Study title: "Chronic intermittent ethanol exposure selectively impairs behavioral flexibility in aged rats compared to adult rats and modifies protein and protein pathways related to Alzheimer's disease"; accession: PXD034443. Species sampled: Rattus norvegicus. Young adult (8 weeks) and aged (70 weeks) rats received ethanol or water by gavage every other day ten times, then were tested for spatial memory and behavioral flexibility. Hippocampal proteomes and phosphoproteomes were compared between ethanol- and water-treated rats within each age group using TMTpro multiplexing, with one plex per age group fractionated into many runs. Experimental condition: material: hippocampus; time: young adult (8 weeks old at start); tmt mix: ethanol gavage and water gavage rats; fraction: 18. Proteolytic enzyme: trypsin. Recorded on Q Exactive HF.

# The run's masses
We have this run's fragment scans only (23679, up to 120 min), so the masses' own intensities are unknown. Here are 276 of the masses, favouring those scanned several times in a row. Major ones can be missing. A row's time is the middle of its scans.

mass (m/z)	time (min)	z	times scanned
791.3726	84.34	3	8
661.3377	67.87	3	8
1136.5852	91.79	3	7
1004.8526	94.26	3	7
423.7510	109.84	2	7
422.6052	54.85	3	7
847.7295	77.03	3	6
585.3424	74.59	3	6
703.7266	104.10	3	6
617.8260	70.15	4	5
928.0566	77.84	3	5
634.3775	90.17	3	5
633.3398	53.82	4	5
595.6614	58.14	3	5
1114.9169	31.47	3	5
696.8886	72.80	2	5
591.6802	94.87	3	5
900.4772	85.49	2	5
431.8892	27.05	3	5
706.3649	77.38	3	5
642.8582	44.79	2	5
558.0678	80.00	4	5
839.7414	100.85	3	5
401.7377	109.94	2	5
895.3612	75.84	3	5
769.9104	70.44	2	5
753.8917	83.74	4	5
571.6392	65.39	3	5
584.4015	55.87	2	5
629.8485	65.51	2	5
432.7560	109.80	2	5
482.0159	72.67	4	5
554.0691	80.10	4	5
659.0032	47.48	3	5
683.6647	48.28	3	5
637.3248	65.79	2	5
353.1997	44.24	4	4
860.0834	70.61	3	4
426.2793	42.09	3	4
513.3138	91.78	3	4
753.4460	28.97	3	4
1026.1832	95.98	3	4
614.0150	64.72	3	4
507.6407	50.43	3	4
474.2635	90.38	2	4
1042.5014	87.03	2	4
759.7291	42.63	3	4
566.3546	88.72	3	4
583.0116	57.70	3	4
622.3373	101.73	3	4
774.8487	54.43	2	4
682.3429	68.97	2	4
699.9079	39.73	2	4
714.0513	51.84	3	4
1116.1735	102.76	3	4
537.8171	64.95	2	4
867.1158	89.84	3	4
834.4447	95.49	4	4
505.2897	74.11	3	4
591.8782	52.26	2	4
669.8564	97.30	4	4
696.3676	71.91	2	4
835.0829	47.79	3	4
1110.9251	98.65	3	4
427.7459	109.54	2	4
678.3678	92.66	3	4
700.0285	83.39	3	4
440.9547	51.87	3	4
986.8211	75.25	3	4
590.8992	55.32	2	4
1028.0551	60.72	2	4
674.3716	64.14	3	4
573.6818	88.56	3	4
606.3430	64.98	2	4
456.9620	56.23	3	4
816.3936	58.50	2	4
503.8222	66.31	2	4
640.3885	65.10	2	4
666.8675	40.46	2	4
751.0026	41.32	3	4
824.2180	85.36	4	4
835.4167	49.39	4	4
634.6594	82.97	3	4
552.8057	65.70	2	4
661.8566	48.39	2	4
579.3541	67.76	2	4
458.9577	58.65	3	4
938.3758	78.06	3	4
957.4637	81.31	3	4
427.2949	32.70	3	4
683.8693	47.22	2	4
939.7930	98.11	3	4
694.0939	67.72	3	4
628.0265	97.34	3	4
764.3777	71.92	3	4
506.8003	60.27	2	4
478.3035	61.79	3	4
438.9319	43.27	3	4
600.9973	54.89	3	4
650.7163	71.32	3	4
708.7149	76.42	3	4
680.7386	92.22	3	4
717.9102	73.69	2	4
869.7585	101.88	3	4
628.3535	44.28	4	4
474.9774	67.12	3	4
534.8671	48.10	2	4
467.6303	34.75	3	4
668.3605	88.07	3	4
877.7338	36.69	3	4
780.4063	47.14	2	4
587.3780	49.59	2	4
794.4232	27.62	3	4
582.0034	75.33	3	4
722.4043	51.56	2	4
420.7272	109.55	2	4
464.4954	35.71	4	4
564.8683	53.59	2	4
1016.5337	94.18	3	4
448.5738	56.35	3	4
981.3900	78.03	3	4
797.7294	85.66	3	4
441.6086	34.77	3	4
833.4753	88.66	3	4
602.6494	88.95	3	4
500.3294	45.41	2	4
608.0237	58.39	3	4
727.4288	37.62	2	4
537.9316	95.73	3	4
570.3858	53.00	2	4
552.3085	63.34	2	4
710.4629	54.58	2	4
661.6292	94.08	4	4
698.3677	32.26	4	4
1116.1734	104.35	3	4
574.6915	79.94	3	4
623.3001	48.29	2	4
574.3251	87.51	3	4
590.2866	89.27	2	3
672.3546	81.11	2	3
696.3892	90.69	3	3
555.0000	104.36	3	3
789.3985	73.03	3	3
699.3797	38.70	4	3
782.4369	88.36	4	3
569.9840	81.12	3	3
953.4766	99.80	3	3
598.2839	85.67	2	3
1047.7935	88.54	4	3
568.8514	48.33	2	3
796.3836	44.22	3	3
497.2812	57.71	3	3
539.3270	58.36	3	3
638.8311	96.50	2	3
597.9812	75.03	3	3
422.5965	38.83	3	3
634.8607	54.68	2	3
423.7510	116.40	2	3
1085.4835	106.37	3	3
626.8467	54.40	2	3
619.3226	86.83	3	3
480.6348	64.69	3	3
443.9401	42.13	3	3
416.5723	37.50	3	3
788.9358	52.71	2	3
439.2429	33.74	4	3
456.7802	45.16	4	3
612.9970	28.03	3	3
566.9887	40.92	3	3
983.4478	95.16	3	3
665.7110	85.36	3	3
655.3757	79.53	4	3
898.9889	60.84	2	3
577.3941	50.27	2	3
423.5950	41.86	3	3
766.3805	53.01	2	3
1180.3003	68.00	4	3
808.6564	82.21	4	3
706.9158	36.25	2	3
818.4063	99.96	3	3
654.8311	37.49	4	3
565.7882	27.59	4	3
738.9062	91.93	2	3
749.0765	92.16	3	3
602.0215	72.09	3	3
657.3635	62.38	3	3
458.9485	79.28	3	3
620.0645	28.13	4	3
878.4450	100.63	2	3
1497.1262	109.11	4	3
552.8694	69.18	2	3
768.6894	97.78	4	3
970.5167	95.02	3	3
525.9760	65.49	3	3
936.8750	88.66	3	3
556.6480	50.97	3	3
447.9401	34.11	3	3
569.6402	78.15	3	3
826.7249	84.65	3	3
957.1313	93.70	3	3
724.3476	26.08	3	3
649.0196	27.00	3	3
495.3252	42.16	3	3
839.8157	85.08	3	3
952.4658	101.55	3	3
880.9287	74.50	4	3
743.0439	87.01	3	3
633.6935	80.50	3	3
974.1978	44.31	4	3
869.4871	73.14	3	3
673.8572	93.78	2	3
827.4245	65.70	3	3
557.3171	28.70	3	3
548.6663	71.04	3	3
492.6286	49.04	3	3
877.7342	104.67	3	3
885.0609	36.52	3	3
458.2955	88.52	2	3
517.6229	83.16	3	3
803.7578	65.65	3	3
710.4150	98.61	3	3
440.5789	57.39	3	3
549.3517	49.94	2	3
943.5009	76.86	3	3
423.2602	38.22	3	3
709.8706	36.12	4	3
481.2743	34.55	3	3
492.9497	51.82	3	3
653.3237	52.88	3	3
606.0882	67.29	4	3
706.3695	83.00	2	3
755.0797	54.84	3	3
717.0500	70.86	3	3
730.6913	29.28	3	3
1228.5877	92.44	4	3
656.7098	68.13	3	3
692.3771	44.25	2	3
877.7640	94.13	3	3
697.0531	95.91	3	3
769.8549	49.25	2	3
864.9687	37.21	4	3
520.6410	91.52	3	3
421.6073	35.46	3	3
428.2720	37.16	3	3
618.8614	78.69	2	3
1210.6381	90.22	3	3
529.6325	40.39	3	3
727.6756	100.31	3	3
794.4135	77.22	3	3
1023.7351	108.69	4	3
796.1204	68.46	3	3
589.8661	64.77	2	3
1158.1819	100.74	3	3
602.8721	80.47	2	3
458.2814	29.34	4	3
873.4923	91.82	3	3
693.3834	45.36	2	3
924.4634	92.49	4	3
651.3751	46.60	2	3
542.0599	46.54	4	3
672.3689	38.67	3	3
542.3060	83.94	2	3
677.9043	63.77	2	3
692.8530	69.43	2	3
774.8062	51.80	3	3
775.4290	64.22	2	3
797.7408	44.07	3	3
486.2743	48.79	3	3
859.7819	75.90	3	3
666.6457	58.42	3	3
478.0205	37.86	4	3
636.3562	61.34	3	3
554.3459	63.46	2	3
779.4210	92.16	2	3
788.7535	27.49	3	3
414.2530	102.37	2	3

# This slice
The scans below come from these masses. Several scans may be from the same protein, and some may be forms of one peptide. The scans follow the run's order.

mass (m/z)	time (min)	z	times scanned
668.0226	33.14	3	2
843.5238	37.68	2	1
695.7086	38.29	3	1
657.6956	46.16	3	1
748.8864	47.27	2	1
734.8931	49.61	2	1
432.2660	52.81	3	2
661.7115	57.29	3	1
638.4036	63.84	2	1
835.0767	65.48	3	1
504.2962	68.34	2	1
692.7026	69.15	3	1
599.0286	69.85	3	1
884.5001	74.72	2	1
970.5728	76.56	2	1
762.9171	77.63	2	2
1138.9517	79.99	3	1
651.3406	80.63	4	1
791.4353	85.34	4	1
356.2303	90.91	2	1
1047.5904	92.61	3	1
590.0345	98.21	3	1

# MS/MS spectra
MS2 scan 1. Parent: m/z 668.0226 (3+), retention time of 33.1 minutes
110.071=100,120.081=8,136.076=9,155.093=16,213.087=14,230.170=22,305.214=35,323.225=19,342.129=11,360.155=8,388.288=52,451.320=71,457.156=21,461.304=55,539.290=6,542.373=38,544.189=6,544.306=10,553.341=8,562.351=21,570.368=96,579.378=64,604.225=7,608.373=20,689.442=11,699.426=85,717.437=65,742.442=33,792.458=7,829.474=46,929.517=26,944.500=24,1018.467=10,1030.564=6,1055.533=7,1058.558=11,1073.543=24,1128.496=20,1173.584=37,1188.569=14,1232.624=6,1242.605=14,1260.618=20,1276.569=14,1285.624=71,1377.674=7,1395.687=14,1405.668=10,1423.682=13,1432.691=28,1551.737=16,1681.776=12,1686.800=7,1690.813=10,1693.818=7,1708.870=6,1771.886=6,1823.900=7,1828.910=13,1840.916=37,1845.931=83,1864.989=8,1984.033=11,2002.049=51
Fragment annotation: imm(H) = 110.071 | imm(F) = 120.081 | imm(Y) = 136.076 | int(PD) = 213.087 | intact tag = 305.214 | int(PDE) = 342.129 | int(FPD) = 360.155 | y1 = 451.320 | int(PDED) = 457.156 | a2 = 542.373 | int(PDEDS) = 544.189 | b2-17 = 553.341 | y2-17 = 562.351 | b2 = 570.368 | y2 = 579.378 | a3 = 689.442 | b3-18 = 699.426 | b3 = 717.437 | y3 = 742.442 | int(K(+304.21)FPD) = 792.458 | y4 = 829.474 | b5 = 929.517 | y5 = 944.500 | a6 = 1030.564 | y6-18 = 1055.533 | b6 = 1058.558 | y6 = 1073.543 | b7 = 1173.584 | y7 = 1188.569 | a8 = 1232.624 | b8-18 = 1242.605 | b8 = 1260.618 | y8 = 1285.624 | a9 = 1395.687 | b9-18 = 1405.668 | b9 = 1423.682 | y9 = 1432.691 | b10 = 1551.737 | y10 = 1864.989 | prec = 2002.049
Candidates:
* HK(+304.21)FPDEDSYQK(+304.21) (0.99)

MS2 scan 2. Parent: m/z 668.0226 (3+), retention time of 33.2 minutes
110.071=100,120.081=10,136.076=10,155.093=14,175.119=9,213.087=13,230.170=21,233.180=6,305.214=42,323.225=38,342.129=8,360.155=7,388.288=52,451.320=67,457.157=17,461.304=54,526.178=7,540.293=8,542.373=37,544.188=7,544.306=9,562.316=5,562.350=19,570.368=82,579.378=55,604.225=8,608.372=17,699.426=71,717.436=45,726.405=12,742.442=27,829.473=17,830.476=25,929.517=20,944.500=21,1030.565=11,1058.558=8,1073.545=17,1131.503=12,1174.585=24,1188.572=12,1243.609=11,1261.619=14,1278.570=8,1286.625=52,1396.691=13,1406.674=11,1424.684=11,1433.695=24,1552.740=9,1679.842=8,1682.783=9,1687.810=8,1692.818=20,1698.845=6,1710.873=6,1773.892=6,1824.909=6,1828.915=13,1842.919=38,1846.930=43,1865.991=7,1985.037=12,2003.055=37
The same precursor as scan 1 and at about the same time. Shared peaks include that scan's b6, y1, y2, y3, y4, y5, y6 and y7.
Fragment annotation: imm(H) = 110.071 | imm(F) = 120.081 | imm(Y) = 136.076 | int(PD) = 213.087 | intact tag = 305.214 | int(PDE) = 342.129 | int(FPD) = 360.155 | y1 = 451.320 | int(PDED) = 457.157 | a2 = 542.373 | int(PDEDS) = 544.188 | y2-17 = 562.350 | b2 = 570.368 | y2 = 579.378 | b3-18 = 699.426 | b3 = 717.436 | y3 = 742.442 | y4 = 829.473 | b5 = 929.517 | y5 = 944.500 | a6 = 1030.565 | b6 = 1058.558 | y6 = 1073.545 | y7 = 1188.572
Candidates:
* HK(+304.21)FPDEDSYQK(+304.21) (0.99)

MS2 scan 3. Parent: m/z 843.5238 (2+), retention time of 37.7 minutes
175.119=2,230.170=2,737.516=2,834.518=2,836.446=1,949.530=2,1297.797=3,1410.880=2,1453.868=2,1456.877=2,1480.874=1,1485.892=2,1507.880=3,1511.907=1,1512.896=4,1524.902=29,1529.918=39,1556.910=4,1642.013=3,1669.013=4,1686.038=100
Fragment annotation: y1 = 175.119 | b1 = 737.516 | prec-18^2 = 834.518 | y8 = 836.446 | y9 = 949.530 | b7 = 1297.797 | b8 = 1410.880 | prec = 1686.038
Candidates:
* (+304.21)-K(+304.21)LTSTSAITR (0.90)

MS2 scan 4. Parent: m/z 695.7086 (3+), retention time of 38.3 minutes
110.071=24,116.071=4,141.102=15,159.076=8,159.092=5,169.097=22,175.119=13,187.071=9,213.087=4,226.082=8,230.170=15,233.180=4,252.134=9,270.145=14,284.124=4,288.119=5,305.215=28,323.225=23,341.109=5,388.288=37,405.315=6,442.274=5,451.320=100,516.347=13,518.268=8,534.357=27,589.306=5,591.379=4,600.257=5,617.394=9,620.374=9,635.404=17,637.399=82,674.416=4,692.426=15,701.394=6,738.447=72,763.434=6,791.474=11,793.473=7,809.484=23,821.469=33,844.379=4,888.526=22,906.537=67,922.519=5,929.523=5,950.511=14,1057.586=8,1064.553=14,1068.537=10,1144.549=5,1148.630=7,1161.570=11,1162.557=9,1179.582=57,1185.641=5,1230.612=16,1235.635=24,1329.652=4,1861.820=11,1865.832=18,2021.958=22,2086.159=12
Fragment annotation: int(PA-28) = 141.102 | int(TG) = 159.076 | imm(W) = 159.092 | int(PA) = 169.097 | int(GE) = 187.071 | int(DP) = 213.087 | int(PAT-18) = 252.134 | int(PAT) = 270.145 | int(DPA) = 284.124 | int(TGE) = 288.119 | intact tag = 305.215 | a1 = 405.315 | y1 = 451.320 | b2-18 = 516.347 | b2 = 534.357 | b3-18 = 617.394 | y2-17 = 620.374 | b3 = 635.404 | y2 = 637.399 | b4-18 = 674.416 | b4 = 692.426 | y3 = 738.447 | y4-18 = 791.474 | a5 = 793.473 | y4 = 809.484 | b5 = 821.469 | y5-18 = 888.526 | y5 = 906.537 | a6 = 922.519 | b6 = 950.511 | b7 = 1064.553 | b8-18 = 1161.570 | b8-17 = 1162.557 | b8 = 1179.582 | b10-18 = 1329.652
Candidates:
* K(+304.21)TTGEENDPATWK(+304.21) (0.65)
* (+304.21)-KTTGEENDPATWK(+304.21) (0.30)
Localization is not certain.

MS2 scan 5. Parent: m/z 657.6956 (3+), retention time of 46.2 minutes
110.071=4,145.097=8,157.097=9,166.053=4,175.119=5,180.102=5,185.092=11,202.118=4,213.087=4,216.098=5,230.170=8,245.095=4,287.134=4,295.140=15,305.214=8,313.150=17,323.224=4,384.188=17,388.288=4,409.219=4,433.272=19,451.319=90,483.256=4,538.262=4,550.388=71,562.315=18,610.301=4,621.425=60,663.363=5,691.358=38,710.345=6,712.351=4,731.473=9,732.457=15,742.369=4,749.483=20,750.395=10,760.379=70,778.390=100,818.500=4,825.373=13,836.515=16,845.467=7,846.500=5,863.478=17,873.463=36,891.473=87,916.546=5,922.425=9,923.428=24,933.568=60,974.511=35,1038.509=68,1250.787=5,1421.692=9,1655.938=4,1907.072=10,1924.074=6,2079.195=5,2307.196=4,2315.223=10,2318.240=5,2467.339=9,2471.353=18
Fragment annotation: int(PS-28) = 157.097 | int(PS) = 185.092 | int(SQ) = 216.098 | int(M(+15.99)P) = 245.095 | int(SQA) = 287.134 | int(PSQ-18) = 295.140 | intact tag = 305.214 | int(PSQ) = 313.150 | int(PSQA) = 384.188 | b1 = 433.272 | y1 = 451.319 | int(PSQAV) = 483.256 | y2 = 550.388 | b2 = 562.315 | y3 = 621.425 | a3 = 663.363 | b3 = 691.358 | y4-18 = 731.473 | y4-17 = 732.457 | y4 = 749.483 | a4 = 750.395 | b4-18 = 760.379 | b4 = 778.390 | y5-18 = 818.500 | y5 = 836.515 | a5 = 863.478 | b5-18 = 873.463 | b5 = 891.473 | y6-17 = 916.546 | y6 = 933.568 | b6-64 = 974.511 | b6 = 1038.509 | b10 = 1421.692
Candidates:
* (+304.21)-QEESLM(+15.99)PSQAVK(+304.21) (0.99)

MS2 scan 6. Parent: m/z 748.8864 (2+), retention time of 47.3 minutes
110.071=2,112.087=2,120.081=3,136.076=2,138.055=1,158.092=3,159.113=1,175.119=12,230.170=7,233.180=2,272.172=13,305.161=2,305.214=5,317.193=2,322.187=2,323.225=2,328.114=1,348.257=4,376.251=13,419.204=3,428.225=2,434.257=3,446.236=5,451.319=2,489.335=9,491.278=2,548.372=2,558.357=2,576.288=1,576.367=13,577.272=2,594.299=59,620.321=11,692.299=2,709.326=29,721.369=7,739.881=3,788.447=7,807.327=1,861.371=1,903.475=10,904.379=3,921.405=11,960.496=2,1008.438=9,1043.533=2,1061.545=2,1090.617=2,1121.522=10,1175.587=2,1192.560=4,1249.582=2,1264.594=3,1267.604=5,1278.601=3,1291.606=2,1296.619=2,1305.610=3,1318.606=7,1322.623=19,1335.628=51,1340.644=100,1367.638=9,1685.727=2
Fragment annotation: imm(R-17) = 112.087 | imm(F) = 120.081 | y1-17 = 158.092 | y1 = 175.119 | y2-17 = 305.161 | intact tag = 305.214 | y2 = 322.187 | int(PDD) = 328.114 | a1 = 348.257 | b1 = 376.251 | y3-17 = 419.204 | b2 = 489.335 | a3 = 548.372 | b3-18 = 558.357 | y5-18 = 576.288 | b3 = 576.367 | y5-17 = 577.272 | y5 = 594.299 | y6-17 = 692.299 | y6 = 709.326 | prec-18^2 = 739.881 | b5 = 788.447 | y7-17 = 807.327 | b6 = 903.475 | y8-17 = 904.379 | y8 = 921.405 | b7 = 960.496 | y9 = 1008.438 | b8-18 = 1043.533 | b8 = 1061.545 | y10 = 1121.522 | b9 = 1175.587
Candidates:
* (+304.21)-ALSPDDGTNFR (0.99)

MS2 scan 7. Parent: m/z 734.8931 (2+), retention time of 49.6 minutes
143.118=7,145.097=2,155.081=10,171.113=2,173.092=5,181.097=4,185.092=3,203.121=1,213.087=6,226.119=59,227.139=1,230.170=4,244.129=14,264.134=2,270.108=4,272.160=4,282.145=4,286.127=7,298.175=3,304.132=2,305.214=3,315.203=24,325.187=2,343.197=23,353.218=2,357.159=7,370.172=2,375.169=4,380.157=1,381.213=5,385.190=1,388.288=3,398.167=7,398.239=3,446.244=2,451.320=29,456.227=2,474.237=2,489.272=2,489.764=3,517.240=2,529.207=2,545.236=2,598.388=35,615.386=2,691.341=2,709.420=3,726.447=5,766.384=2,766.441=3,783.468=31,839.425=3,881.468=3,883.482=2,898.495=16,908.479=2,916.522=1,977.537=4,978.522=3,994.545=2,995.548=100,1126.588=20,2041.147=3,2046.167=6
Fragment annotation: int(AV-28) = 143.118 | a2 = 145.097 | b2-18 = 155.081 | int(AV) = 171.113 | b2 = 173.092 | int(PD-28) = 185.092 | int(PD) = 213.087 | b3-18 = 226.119 | b3 = 244.129 | int(PDG) = 270.108 | int(TAV) = 272.160 | intact tag = 305.214 | a4 = 315.203 | b4-18 = 325.187 | b4 = 343.197 | int(PDGQ) = 398.167 | a5 = 446.244 | y1 = 451.320 | b5-18 = 456.227 | b5 = 474.237 | y6-18^2 = 489.272 | y6-17^2 = 489.764 | int(PDGQF) = 545.236 | y2 = 598.388 | y3-17 = 709.420 | y3 = 726.447 | y4-17 = 766.441 | y4 = 783.468 | y5-17 = 881.468 | y5 = 898.495 | y6-18 = 977.537 | y6-17 = 978.522 | y6 = 995.548 | y7 = 1126.588
Candidates:
* ATAVMPDGQFK(+304.21) (0.99)

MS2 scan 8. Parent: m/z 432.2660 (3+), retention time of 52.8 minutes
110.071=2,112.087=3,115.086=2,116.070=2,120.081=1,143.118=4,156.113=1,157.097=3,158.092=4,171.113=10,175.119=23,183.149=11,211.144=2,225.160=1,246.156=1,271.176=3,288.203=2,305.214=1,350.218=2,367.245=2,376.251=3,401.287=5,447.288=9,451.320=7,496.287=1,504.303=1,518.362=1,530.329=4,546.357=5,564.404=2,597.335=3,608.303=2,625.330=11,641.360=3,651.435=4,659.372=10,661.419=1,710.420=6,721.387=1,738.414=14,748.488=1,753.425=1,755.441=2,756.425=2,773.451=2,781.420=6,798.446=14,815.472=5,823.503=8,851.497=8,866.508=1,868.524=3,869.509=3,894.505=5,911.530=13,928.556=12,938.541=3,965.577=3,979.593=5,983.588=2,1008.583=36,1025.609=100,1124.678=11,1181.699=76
Fragment annotation: imm(R-17) = 112.087 | a2 = 143.118 | int(GV) = 157.097 | y1-17 = 158.092 | b2 = 171.113 | y1 = 175.119 | int(PI-28) = 183.149 | int(PI) = 211.144 | y2-17 = 271.176 | y2 = 288.203 | int(PIR) = 367.245 | y3 = 401.287 | int(PIRE) = 496.287 | y4 = 530.329 | int(PIREE) = 625.330 | y5-18 = 641.360 | y5 = 659.372 | int(PIREEL) = 738.414 | y6-17 = 798.446 | y6 = 815.472 | a8 = 866.508 | b8 = 894.505 | y7-17 = 911.530 | y7 = 928.556 | y8-17 = 1008.583 | y8 = 1025.609 | y9 = 1124.678 | y10 = 1181.699
Candidates:
* LGVPIREELLR (0.99)

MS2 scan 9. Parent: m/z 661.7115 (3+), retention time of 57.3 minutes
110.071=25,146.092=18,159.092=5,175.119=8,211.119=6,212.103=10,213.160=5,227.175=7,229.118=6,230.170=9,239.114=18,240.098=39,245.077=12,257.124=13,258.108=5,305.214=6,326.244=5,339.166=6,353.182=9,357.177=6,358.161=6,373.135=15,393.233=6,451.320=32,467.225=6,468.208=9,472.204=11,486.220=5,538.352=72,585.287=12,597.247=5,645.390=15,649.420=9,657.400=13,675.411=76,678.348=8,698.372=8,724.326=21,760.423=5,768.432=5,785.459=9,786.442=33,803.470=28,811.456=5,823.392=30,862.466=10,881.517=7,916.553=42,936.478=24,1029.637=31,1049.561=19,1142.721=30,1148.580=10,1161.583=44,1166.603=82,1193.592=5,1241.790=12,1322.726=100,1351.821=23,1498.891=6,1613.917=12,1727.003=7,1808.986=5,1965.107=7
Fragment annotation: imm(H) = 110.071 | int(VL) = 213.160 | int(LL) = 227.175 | int(LD) = 229.118 | b2-18 = 239.114 | b2-17 = 240.098 | int(DE) = 245.077 | b2 = 257.124 | int(EQ) = 258.108 | intact tag = 305.214 | int(VLL) = 326.244 | b3-17 = 353.182 | int(QLD) = 357.177 | int(LDE) = 358.161 | int(DEQ) = 373.135 | y4-18^2 = 393.233 | y1 = 451.320 | b4-18 = 467.225 | b4-17 = 468.208 | int(DEQV) = 472.204 | int(QLDE) = 486.220 | y2 = 538.352 | b5-17 = 597.247 | y3-18 = 657.400 | y3 = 675.411 | b6-18 = 724.326 | y4-18 = 785.459 | y4-17 = 786.442 | y4 = 803.470 | b7-18 = 823.392 | y5 = 916.553 | b8-18 = 936.478 | y6 = 1029.637 | b9-18 = 1049.561 | y7 = 1142.721 | y8 = 1241.790 | y10 = 1498.891 | y11 = 1613.917 | y12 = 1727.003
Candidates:
* QQLDEQVLLLQHSK(+304.21) (0.99)

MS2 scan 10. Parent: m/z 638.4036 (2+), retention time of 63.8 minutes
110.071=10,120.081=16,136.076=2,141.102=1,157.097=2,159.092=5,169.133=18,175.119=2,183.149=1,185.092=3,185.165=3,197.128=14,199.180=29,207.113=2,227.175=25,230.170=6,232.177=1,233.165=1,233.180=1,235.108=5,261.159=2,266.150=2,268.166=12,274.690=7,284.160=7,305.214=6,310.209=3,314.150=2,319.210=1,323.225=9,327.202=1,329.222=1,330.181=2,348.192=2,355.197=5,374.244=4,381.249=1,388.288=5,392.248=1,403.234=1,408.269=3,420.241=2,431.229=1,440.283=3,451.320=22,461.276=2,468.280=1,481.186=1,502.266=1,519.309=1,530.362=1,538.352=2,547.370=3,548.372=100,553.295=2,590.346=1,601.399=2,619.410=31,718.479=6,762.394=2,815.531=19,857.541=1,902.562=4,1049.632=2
Fragment annotation: imm(F) = 120.081 | int(SP-28) = 157.097 | int(PV-28) = 169.133 | int(SP) = 185.092 | int(PV) = 197.128 | a2 = 199.180 | int(FS-28) = 207.113 | b2 = 227.175 | int(IF-28) = 233.165 | int(FS) = 235.108 | int(IF) = 261.159 | int(SPV-18) = 266.150 | int(PVA) = 268.166 | int(SPV) = 284.160 | intact tag = 305.214 | int(IFS-18) = 330.181 | int(IFS) = 348.192 | int(SPVA) = 355.197 | b3 = 374.244 | y5^2 = 408.269 | int(FSPV) = 431.229 | y1 = 451.320 | b4 = 461.276 | y2-18 = 530.362 | y2 = 548.372 | y3-18 = 601.399 | y3 = 619.410 | y4 = 718.479 | y5 = 815.531 | y6 = 902.562 | y7 = 1049.632
Candidates:
* IIFSPVAPK(+304.21) (0.99)

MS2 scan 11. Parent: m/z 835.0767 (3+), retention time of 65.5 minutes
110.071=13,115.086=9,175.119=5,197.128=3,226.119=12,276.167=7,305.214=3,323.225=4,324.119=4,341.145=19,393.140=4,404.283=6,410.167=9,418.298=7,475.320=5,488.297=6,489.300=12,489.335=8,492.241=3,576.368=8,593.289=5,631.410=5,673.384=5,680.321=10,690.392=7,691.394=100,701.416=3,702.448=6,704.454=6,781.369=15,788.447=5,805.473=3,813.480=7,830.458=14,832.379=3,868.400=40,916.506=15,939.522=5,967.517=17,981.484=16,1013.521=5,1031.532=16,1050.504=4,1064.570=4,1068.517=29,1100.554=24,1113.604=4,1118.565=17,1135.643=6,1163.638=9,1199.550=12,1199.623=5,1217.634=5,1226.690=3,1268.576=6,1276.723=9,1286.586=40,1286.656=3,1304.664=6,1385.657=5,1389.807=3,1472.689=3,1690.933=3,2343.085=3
Fragment annotation: y1 = 175.119 | int(PQ) = 226.119 | y2 = 276.167 | intact tag = 305.214 | int(DPQ) = 341.145 | b1 = 418.298 | b2 = 489.335 | y4 = 492.241 | b3 = 576.368 | y5 = 593.289 | b4-18 = 673.384 | y6 = 680.321 | b4 = 691.394 | y7 = 781.369 | b5 = 788.447 | y8 = 868.400 | b6 = 916.506 | y9 = 981.484 | b7-18 = 1013.521 | b7 = 1031.532 | y10-18 = 1050.504 | y10 = 1068.517 | b8-18 = 1100.554 | b8 = 1118.565 | y11 = 1199.550 | b9-18 = 1199.623 | b9 = 1217.634 | y12-18 = 1268.576 | y12 = 1286.586 | b10-18 = 1286.656 | b10 = 1304.664 | y13 = 1385.657 | y14 = 1472.689
Candidates:
* (+304.21)-LASDPQDSVSMSLSTSTSETR (0.99)

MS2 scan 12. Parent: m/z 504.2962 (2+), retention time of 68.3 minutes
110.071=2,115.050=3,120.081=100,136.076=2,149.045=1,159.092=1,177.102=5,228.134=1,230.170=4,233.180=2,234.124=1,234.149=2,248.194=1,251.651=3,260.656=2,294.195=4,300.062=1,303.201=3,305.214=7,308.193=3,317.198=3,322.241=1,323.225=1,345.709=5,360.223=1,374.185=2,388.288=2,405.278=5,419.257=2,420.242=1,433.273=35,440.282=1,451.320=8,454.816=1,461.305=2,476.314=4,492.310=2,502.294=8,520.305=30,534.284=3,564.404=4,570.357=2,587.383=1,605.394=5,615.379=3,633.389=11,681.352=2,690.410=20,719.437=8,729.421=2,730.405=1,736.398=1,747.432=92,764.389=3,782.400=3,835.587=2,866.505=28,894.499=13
Fragment annotation: no ion series assigned
Candidates: no reliable match

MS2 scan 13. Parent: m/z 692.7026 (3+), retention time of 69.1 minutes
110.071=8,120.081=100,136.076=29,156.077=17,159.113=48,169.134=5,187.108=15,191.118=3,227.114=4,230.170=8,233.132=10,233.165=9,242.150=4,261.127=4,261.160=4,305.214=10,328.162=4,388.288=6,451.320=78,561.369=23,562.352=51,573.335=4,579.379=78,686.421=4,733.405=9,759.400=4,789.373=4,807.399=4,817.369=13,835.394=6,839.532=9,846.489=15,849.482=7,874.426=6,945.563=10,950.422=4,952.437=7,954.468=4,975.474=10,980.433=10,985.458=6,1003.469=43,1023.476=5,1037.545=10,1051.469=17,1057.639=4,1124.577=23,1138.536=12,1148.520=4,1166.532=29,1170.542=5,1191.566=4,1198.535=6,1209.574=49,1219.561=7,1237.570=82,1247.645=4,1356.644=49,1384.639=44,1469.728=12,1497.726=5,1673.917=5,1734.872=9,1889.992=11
Fragment annotation: imm(F) = 120.081 | imm(Y) = 136.076 | a2 = 159.113 | b2 = 187.108 | int(FL-28) = 233.165 | int(LQ) = 242.150 | int(FL) = 261.160 | intact tag = 305.214 | y1 = 451.320 | y2-18 = 561.369 | y2-17 = 562.352 | y2 = 579.379 | b7 = 759.400 | y4 = 839.532 | b8 = 874.426 | a9 = 975.474 | b9-18 = 985.458 | b9 = 1003.469 | a10 = 1138.536 | b10-18 = 1148.520 | b10 = 1166.532 | a11 = 1209.574 | b11-18 = 1219.561 | b11 = 1237.570 | a12 = 1356.644 | b12 = 1384.639 | a13 = 1469.728 | b13 = 1497.726 | y11 = 1673.917 | y13 = 1889.992
Candidates:
* SVTDSIRDEYAFLQK(+304.21) (0.99)

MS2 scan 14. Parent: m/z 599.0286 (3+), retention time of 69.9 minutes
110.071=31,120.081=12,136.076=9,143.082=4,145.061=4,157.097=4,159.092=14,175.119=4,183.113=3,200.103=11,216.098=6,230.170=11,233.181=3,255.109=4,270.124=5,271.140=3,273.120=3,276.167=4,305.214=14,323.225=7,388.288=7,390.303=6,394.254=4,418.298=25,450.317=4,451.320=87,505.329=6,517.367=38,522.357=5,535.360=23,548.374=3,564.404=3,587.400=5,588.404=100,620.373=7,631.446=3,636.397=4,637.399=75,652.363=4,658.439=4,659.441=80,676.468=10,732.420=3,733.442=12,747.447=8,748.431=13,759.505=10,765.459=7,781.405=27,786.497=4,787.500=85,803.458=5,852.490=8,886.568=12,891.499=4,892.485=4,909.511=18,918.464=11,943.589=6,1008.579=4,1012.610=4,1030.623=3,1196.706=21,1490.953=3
Fragment annotation: int(AA) = 143.082 | int(GS) = 145.061 | int(VG) = 157.097 | imm(W) = 159.092 | int(AQ) = 200.103 | int(SQ) = 216.098 | int(GSQ-18) = 255.109 | int(AAQ) = 271.140 | int(GSQ) = 273.120 | intact tag = 305.214 | a1 = 390.303 | b1 = 418.298 | y1 = 451.320 | b2 = 517.367 | b3 = 588.404 | y2-17 = 620.373 | a4 = 631.446 | y2 = 637.399 | b4 = 659.441 | y3-18 = 747.447 | y3-17 = 748.431 | a5 = 759.505 | y3 = 765.459 | b5 = 787.500 | y4 = 852.490 | b6 = 886.568 | y5-18 = 891.499 | y5-17 = 892.485 | y5 = 909.511 | b7 = 943.589 | y6 = 1008.579 | b8-18 = 1012.610 | b8 = 1030.623
Candidates:
* (+304.21)-LVAAQVGSQWK(+304.21) (0.99)

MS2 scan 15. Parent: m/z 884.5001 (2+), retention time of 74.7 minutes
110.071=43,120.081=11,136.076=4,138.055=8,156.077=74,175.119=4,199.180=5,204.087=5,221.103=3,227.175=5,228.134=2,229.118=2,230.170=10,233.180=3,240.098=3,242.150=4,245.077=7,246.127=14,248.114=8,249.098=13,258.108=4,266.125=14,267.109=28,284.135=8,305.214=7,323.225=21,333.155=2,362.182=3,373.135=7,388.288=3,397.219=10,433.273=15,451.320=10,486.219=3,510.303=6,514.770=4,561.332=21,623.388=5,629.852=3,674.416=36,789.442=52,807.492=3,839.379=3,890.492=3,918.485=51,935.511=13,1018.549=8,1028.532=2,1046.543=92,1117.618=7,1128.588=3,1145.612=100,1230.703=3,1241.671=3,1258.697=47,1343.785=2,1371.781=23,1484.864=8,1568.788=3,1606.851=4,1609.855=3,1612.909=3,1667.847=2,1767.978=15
Fragment annotation: imm(H) = 110.071 | y1 = 156.077 | int(LL-28) = 199.180 | int(LL) = 227.175 | int(QV) = 228.134 | int(LD) = 229.118 | int(EQ-18) = 240.098 | int(QL) = 242.150 | int(DE) = 245.077 | int(EQ) = 258.108 | y2-18 = 266.125 | y2-17 = 267.109 | y2 = 284.135 | intact tag = 305.214 | int(DEQ) = 373.135 | y3 = 397.219 | b1 = 433.273 | int(QLDE) = 486.219 | y4 = 510.303 | b2 = 561.332 | y5 = 623.388 | b3 = 674.416 | b4 = 789.442 | a5 = 890.492 | b5 = 918.485 | a6 = 1018.549 | b6-18 = 1028.532 | b6 = 1046.543 | a7 = 1117.618 | b7-17 = 1128.588 | b7 = 1145.612 | a8 = 1230.703 | b8-17 = 1241.671 | b8 = 1258.697 | a9 = 1343.785 | b9 = 1371.781 | b10 = 1484.864 | b11 = 1612.909
Candidates:
* (+304.21)-QQLDEQVLLLQH (0.99)

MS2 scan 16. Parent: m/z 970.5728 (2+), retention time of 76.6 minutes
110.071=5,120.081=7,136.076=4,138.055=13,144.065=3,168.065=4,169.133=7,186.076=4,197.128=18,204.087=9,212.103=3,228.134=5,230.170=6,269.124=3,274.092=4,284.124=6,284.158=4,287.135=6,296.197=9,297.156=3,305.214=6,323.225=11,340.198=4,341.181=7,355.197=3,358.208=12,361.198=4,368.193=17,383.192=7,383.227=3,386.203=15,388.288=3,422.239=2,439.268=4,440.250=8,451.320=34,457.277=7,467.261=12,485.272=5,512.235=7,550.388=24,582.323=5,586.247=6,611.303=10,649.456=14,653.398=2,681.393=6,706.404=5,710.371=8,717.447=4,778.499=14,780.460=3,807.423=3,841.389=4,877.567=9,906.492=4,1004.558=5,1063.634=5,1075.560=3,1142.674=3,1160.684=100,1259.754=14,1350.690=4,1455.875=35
Fragment annotation: int(VP-28) = 169.133 | int(VP) = 197.128 | b3-18 = 212.103 | int(AGV) = 228.134 | b4-18 = 269.124 | int(PGE) = 284.124 | b4 = 287.135 | int(VVP) = 296.197 | intact tag = 305.214 | a5 = 358.208 | b5-18 = 368.193 | int(VPGE) = 383.192 | b5 = 386.203 | y1 = 451.320 | a6 = 457.277 | b6-18 = 467.261 | b6 = 485.272 | int(PGEVE) = 512.235 | y2 = 550.388 | b7 = 582.323 | int(PGEVEV) = 611.303 | y3 = 649.456 | a8 = 653.398 | b8 = 681.393 | y4 = 778.499 | b9 = 780.460 | y5 = 877.567 | y7 = 1063.634 | y8-18 = 1142.674 | y8 = 1160.684 | y9 = 1259.754 | y11 = 1455.875
Candidates:
* GTAGVVPVVPGEVEVVK(+304.21) (0.99)

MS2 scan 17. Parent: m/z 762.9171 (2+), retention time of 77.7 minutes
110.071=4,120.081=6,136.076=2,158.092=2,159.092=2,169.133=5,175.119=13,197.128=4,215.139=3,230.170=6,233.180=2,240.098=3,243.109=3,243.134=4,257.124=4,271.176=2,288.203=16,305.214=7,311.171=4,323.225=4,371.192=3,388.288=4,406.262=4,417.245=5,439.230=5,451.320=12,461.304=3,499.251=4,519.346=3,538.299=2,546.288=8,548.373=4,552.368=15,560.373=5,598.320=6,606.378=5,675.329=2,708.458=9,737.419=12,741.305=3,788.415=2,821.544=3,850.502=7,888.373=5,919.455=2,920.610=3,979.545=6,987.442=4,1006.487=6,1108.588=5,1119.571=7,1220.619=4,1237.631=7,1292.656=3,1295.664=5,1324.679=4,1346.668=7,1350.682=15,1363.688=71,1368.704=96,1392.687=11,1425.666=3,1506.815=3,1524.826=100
Fragment annotation: y1-17 = 158.092 | y1 = 175.119 | y2-17 = 271.176 | y2 = 288.203 | intact tag = 305.214 | b1 = 406.262 | y3 = 417.245 | b2 = 519.346 | y4 = 546.288 | b3 = 606.378 | y5 = 675.329 | b4 = 737.419 | y6 = 788.415 | b5 = 850.502 | y7 = 919.455 | b6 = 979.545 | y8 = 1006.487 | b7 = 1108.588 | y9 = 1119.571 | b8 = 1237.631 | prec = 1524.826
Candidates:
* (+304.21)-TLSMIEEEIR (0.99)

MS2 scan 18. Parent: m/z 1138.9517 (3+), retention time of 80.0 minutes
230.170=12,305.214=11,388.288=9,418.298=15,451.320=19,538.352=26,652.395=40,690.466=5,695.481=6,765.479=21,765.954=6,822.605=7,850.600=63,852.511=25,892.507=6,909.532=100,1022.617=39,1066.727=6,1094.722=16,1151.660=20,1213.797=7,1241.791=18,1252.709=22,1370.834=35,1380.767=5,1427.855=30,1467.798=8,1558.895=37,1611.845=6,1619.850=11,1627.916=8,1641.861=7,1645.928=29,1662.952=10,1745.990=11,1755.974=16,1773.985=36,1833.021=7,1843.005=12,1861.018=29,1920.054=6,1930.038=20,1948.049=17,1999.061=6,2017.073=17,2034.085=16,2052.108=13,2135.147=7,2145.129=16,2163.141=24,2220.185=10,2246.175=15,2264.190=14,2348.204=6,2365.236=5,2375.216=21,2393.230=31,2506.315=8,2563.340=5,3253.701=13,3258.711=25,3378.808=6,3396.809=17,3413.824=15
Fragment annotation: intact tag = 305.214 | b1 = 418.298 | y1 = 451.320 | y2 = 538.352 | y3 = 652.395 | y4 = 765.479 | a2 = 822.605 | b2 = 850.600 | y5 = 852.511 | y6-17 = 892.507 | y6 = 909.532 | y7 = 1022.617 | a4 = 1066.727 | b4 = 1094.722 | y8 = 1151.660 | a5 = 1213.797 | b5 = 1241.791 | y9 = 1252.709 | b6 = 1370.834 | y10 = 1380.767 | b7 = 1427.855 | y11 = 1467.798 | b8 = 1558.895 | b9-18 = 1627.916 | y13 = 1641.861 | b9 = 1645.928 | a10 = 1745.990 | b10-18 = 1755.974 | b10 = 1773.985 | a11 = 1833.021 | b11-18 = 1843.005 | b11 = 1861.018 | a12 = 1920.054 | b12-18 = 1930.038 | b12 = 1948.049 | b13-18 = 2017.073 | a14 = 2135.147 | b14-18 = 2145.129 | b14 = 2163.141 | b15-18 = 2246.175 | b15 = 2264.190 | a16 = 2365.236 | b16-18 = 2375.216 | b16 = 2393.230 | b17 = 2506.315 | b18 = 2563.340
Candidates:
* (+304.21)-LK(+304.21)PFFEGMSQSSSQTEIGSLNSK(+304.21) (0.99)

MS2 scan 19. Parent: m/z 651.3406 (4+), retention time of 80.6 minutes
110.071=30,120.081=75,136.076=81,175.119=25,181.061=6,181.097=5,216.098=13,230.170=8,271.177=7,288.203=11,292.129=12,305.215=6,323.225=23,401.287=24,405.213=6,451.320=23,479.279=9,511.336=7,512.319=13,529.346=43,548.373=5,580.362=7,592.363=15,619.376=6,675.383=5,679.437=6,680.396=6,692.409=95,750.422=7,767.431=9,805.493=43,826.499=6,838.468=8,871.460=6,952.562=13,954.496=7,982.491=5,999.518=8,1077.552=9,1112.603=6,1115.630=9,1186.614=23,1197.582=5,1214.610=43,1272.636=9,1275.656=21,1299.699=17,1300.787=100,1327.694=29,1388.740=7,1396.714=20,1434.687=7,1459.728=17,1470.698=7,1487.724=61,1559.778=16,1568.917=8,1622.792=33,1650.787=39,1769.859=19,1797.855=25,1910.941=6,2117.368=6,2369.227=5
Fragment annotation: imm(H) = 110.071 | imm(F) = 120.081 | imm(Y) = 136.076 | y1 = 175.119 | y2-17 = 271.177 | y2 = 288.203 | int(YQ) = 292.129 | intact tag = 305.215 | y3 = 401.287 | int(LYQ) = 405.213 | y4-18 = 511.336 | y4-17 = 512.319 | y4 = 529.346 | y5-17 = 675.383 | y5 = 692.409 | y6 = 805.493 | y7 = 952.562 | b7 = 1077.552 | y8 = 1115.630 | a8 = 1186.614 | b8-17 = 1197.582 | b8 = 1214.610 | y9 = 1275.656 | a9 = 1299.699 | b9 = 1327.694 | y10 = 1388.740 | a10 = 1459.728 | b10-17 = 1470.698 | b10 = 1487.724 | a11 = 1622.792 | b11 = 1650.787 | a12 = 1769.859 | b12 = 1797.855 | b13 = 1910.941
Candidates:
* (+304.21)-SQQLSNDHIC(+57.02)YFLYQILR (0.99)

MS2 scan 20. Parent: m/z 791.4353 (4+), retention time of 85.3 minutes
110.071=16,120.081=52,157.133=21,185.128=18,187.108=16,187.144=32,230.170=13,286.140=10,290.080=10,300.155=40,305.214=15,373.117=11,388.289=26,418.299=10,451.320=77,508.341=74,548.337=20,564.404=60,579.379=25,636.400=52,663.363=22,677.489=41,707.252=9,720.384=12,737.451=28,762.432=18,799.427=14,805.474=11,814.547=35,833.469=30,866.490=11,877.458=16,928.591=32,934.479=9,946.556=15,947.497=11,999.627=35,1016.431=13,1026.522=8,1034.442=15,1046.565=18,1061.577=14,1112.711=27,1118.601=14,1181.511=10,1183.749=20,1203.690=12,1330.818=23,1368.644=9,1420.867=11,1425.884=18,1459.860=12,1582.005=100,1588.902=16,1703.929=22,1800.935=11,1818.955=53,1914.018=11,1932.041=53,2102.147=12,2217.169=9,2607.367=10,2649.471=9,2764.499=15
Fragment annotation: imm(H) = 110.071 | imm(F) = 120.081 | a2 = 157.133 | b2 = 185.128 | int(ADV) = 286.140 | b3 = 300.155 | intact tag = 305.214 | y1 = 451.320 | int(DK(+304.21)) = 548.337 | y2 = 564.404 | int(DK(+304.21)D) = 663.363 | y3 = 677.489 | int(DK(+304.21)DG) = 720.384 | int(DVDK(+304.21)) = 762.432 | y4 = 814.547 | y5 = 928.591 | b6 = 946.556 | y6 = 999.627 | b7 = 1061.577 | y7 = 1112.711 | b8 = 1118.601 | y8 = 1183.749 | y9 = 1330.818 | y10 = 1459.860 | y11 = 1588.902 | y12 = 1703.929 | y13-18 = 1800.935 | y13 = 1818.955 | y14-18 = 1914.018 | y14 = 1932.041 | y16 = 2102.147 | y17 = 2217.169 | y18 = 2649.471 | y19 = 2764.499
Candidates:
* LADVDK(+304.21)DGLLDDEEFALANHLIK(+304.21) (0.99)

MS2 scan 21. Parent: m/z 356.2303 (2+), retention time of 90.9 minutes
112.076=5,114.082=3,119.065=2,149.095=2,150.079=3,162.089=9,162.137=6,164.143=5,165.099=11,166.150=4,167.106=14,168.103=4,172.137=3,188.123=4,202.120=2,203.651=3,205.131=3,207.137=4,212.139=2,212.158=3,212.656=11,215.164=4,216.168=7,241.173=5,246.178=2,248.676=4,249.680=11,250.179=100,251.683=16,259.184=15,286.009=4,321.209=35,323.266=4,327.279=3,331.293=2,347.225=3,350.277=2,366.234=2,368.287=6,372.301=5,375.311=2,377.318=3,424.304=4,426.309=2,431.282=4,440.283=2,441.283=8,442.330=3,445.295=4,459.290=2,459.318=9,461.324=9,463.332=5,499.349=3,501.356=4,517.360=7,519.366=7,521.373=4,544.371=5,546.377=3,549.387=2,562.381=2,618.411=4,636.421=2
Fragment annotation: no ion series assigned
Candidates: no confident match

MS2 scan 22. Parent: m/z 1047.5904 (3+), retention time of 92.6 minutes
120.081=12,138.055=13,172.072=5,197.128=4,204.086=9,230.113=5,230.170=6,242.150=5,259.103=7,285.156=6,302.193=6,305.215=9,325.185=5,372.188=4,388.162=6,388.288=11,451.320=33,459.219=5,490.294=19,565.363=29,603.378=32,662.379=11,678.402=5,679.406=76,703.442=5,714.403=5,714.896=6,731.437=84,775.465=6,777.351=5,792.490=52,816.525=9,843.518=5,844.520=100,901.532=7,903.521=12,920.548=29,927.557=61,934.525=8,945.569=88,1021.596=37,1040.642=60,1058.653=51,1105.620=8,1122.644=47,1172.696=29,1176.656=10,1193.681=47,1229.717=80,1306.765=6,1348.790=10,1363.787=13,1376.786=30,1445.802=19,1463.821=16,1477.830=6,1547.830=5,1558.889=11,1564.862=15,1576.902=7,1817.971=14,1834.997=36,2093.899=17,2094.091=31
Fragment annotation: imm(F) = 120.081 | int(NG) = 172.072 | int(TQ) = 230.113 | int(QI) = 242.150 | int(SNG) = 259.103 | int(ING) = 285.156 | intact tag = 305.215 | int(ISNG) = 372.188 | y1 = 451.320 | b2 = 490.294 | y2 = 565.363 | b3 = 603.378 | y3-17 = 662.379 | y3 = 679.406 | a4 = 703.442 | b4 = 731.437 | y4-17 = 775.465 | y4 = 792.490 | a5 = 816.525 | b5 = 844.520 | y5-17 = 903.521 | y5 = 920.548 | b6-18 = 927.557 | b6 = 945.569 | y6 = 1021.596 | b7-18 = 1040.642 | b7 = 1058.653 | y7-17 = 1105.620 | y7 = 1122.644 | b8 = 1172.696 | y8-17 = 1176.656 | y8 = 1193.681 | b9 = 1229.717 | y9 = 1306.765 | a10 = 1348.790 | y10 = 1363.787 | b10 = 1376.786 | b11-18 = 1445.802 | b11 = 1463.821 | y11 = 1477.830 | y12-17 = 1547.830 | b12-18 = 1558.889 | y12 = 1564.862 | b12 = 1576.902 | b15-17 = 1817.971 | b15 = 1834.997
Candidates:
* (+304.21)-GQIQITINGFSISNGLATTQINNK(+304.21) (0.99)

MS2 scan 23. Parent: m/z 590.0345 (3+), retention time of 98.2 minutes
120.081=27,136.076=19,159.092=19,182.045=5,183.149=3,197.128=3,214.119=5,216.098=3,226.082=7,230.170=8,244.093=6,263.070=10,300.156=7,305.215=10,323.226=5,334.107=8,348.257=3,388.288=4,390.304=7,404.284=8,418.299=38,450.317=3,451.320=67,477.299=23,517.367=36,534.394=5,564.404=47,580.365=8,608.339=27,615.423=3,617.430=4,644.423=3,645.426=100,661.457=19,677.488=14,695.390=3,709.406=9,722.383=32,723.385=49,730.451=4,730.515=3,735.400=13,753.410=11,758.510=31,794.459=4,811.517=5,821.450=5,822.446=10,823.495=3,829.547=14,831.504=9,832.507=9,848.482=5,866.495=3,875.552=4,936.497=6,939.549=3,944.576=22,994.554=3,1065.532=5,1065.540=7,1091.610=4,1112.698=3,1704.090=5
Fragment annotation: int(DM(+15.99)) = 263.070 | int(LAD) = 300.156 | intact tag = 305.215 | int(ADM(+15.99)) = 334.107 | a1 = 390.304 | b1 = 418.299 | y1 = 451.320 | b2 = 517.367 | y2 = 564.404 | a3 = 617.430 | b3 = 645.426 | y3 = 677.488 | a4 = 730.515 | b4 = 758.510 | b5 = 829.547 | y5-64 = 875.552 | y5 = 939.549 | b6 = 944.576 | b7 = 1091.610
Candidates:
* (+304.21)-LVQLADM(+15.99)LLK(+304.21) (0.99)

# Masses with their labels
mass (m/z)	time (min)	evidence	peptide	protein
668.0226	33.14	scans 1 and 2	HK(+304.21)FPDEDSYQK(+304.21)	Pacs1
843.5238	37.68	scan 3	(+304.21)-K(+304.21)LTSTSAITR	Pacs1
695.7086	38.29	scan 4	K(+304.21)TTGEENDPATWK(+304.21) (site uncertain)	Dnm1l
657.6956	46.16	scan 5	(+304.21)-QEESLM(+15.99)PSQAVK(+304.21)	Ehd1
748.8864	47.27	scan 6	(+304.21)-ALSPDDGTNFR	Ogt
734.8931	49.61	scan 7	ATAVMPDGQFK(+304.21)	Prdx1
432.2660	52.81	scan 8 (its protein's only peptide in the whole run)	LGVPIREELLR	Nherf1 (rests on one peptide)
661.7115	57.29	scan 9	QQLDEQVLLLQHSK(+304.21)	Pakap
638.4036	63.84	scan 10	IIFSPVAPK(+304.21)	Ogt
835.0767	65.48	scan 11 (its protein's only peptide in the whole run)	(+304.21)-LASDPQDSVSMSLSTSTSETR	Mzt2b (rests on one peptide)
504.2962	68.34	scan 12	unassigned	-
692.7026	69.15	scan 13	SVTDSIRDEYAFLQK(+304.21)	Dnm1l
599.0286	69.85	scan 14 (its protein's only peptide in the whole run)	(+304.21)-LVAAQVGSQWK(+304.21)	Tnfrsf21 (rests on one peptide)
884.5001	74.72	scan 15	(+304.21)-QQLDEQVLLLQH	Pakap
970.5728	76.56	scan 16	GTAGVVPVVPGEVEVVK(+304.21)	Mapk3
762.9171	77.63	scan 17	(+304.21)-TLSMIEEEIR	Pakap
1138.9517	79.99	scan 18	(+304.21)-LK(+304.21)PFFEGMSQSSSQTEIGSLNSK(+304.21)	Pacs1
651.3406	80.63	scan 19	(+304.21)-SQQLSNDHIC(+57.02)YFLYQILR	Mapk3
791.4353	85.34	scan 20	LADVDK(+304.21)DGLLDDEEFALANHLIK(+304.21)	Ehd1
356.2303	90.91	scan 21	unassigned	-
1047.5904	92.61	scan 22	(+304.21)-GQIQITINGFSISNGLATTQINNK(+304.21)	Ogt
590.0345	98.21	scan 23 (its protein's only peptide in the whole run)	(+304.21)-LVQLADM(+15.99)LLK(+304.21)	Mybbp1a (rests on one peptide)

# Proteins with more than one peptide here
- Scans 1, 2, 3 and 18: 3 peptides of Phosphofurin acidic cluster sorting protein 1 (Pacs1, O88588). These scans cover residues 315-324, 397-419 and 732-742 of its 961 residues.
- Scans 4 and 13: 2 peptides of Dynamin-1-like protein (Dnm1l, O35303). These scans cover residues 77-89 and 270-284 of its 755 residues.
- Scans 5 and 20: 2 peptides of EH domain-containing protein 1 (Ehd1, Q641Z6). These scans cover residues 399-410 and 487-509 of its 534 residues.
- Scans 6, 10 and 22: 3 peptides of UDP-N-acetylglucosamine--peptide N-acetylglucosaminyltransferase 110 kDa subunit (Ogt, P56558). These scans cover residues 582-592, 783-806 and 890-898 of its 1036 residues.
- Scans 9, 15 and 17: 3 peptides of Paralemmin A kinase anchor protein (Pakap, A0A8I6ADB4). These scans cover residues 31-44 and 926-935 of its 1081 residues.
- Scans 16 and 19: 2 peptides of Mitogen-activated protein kinase 3 (Mapk3, P21708). These scans cover residues 17-33 and 136-153 of its 380 residues.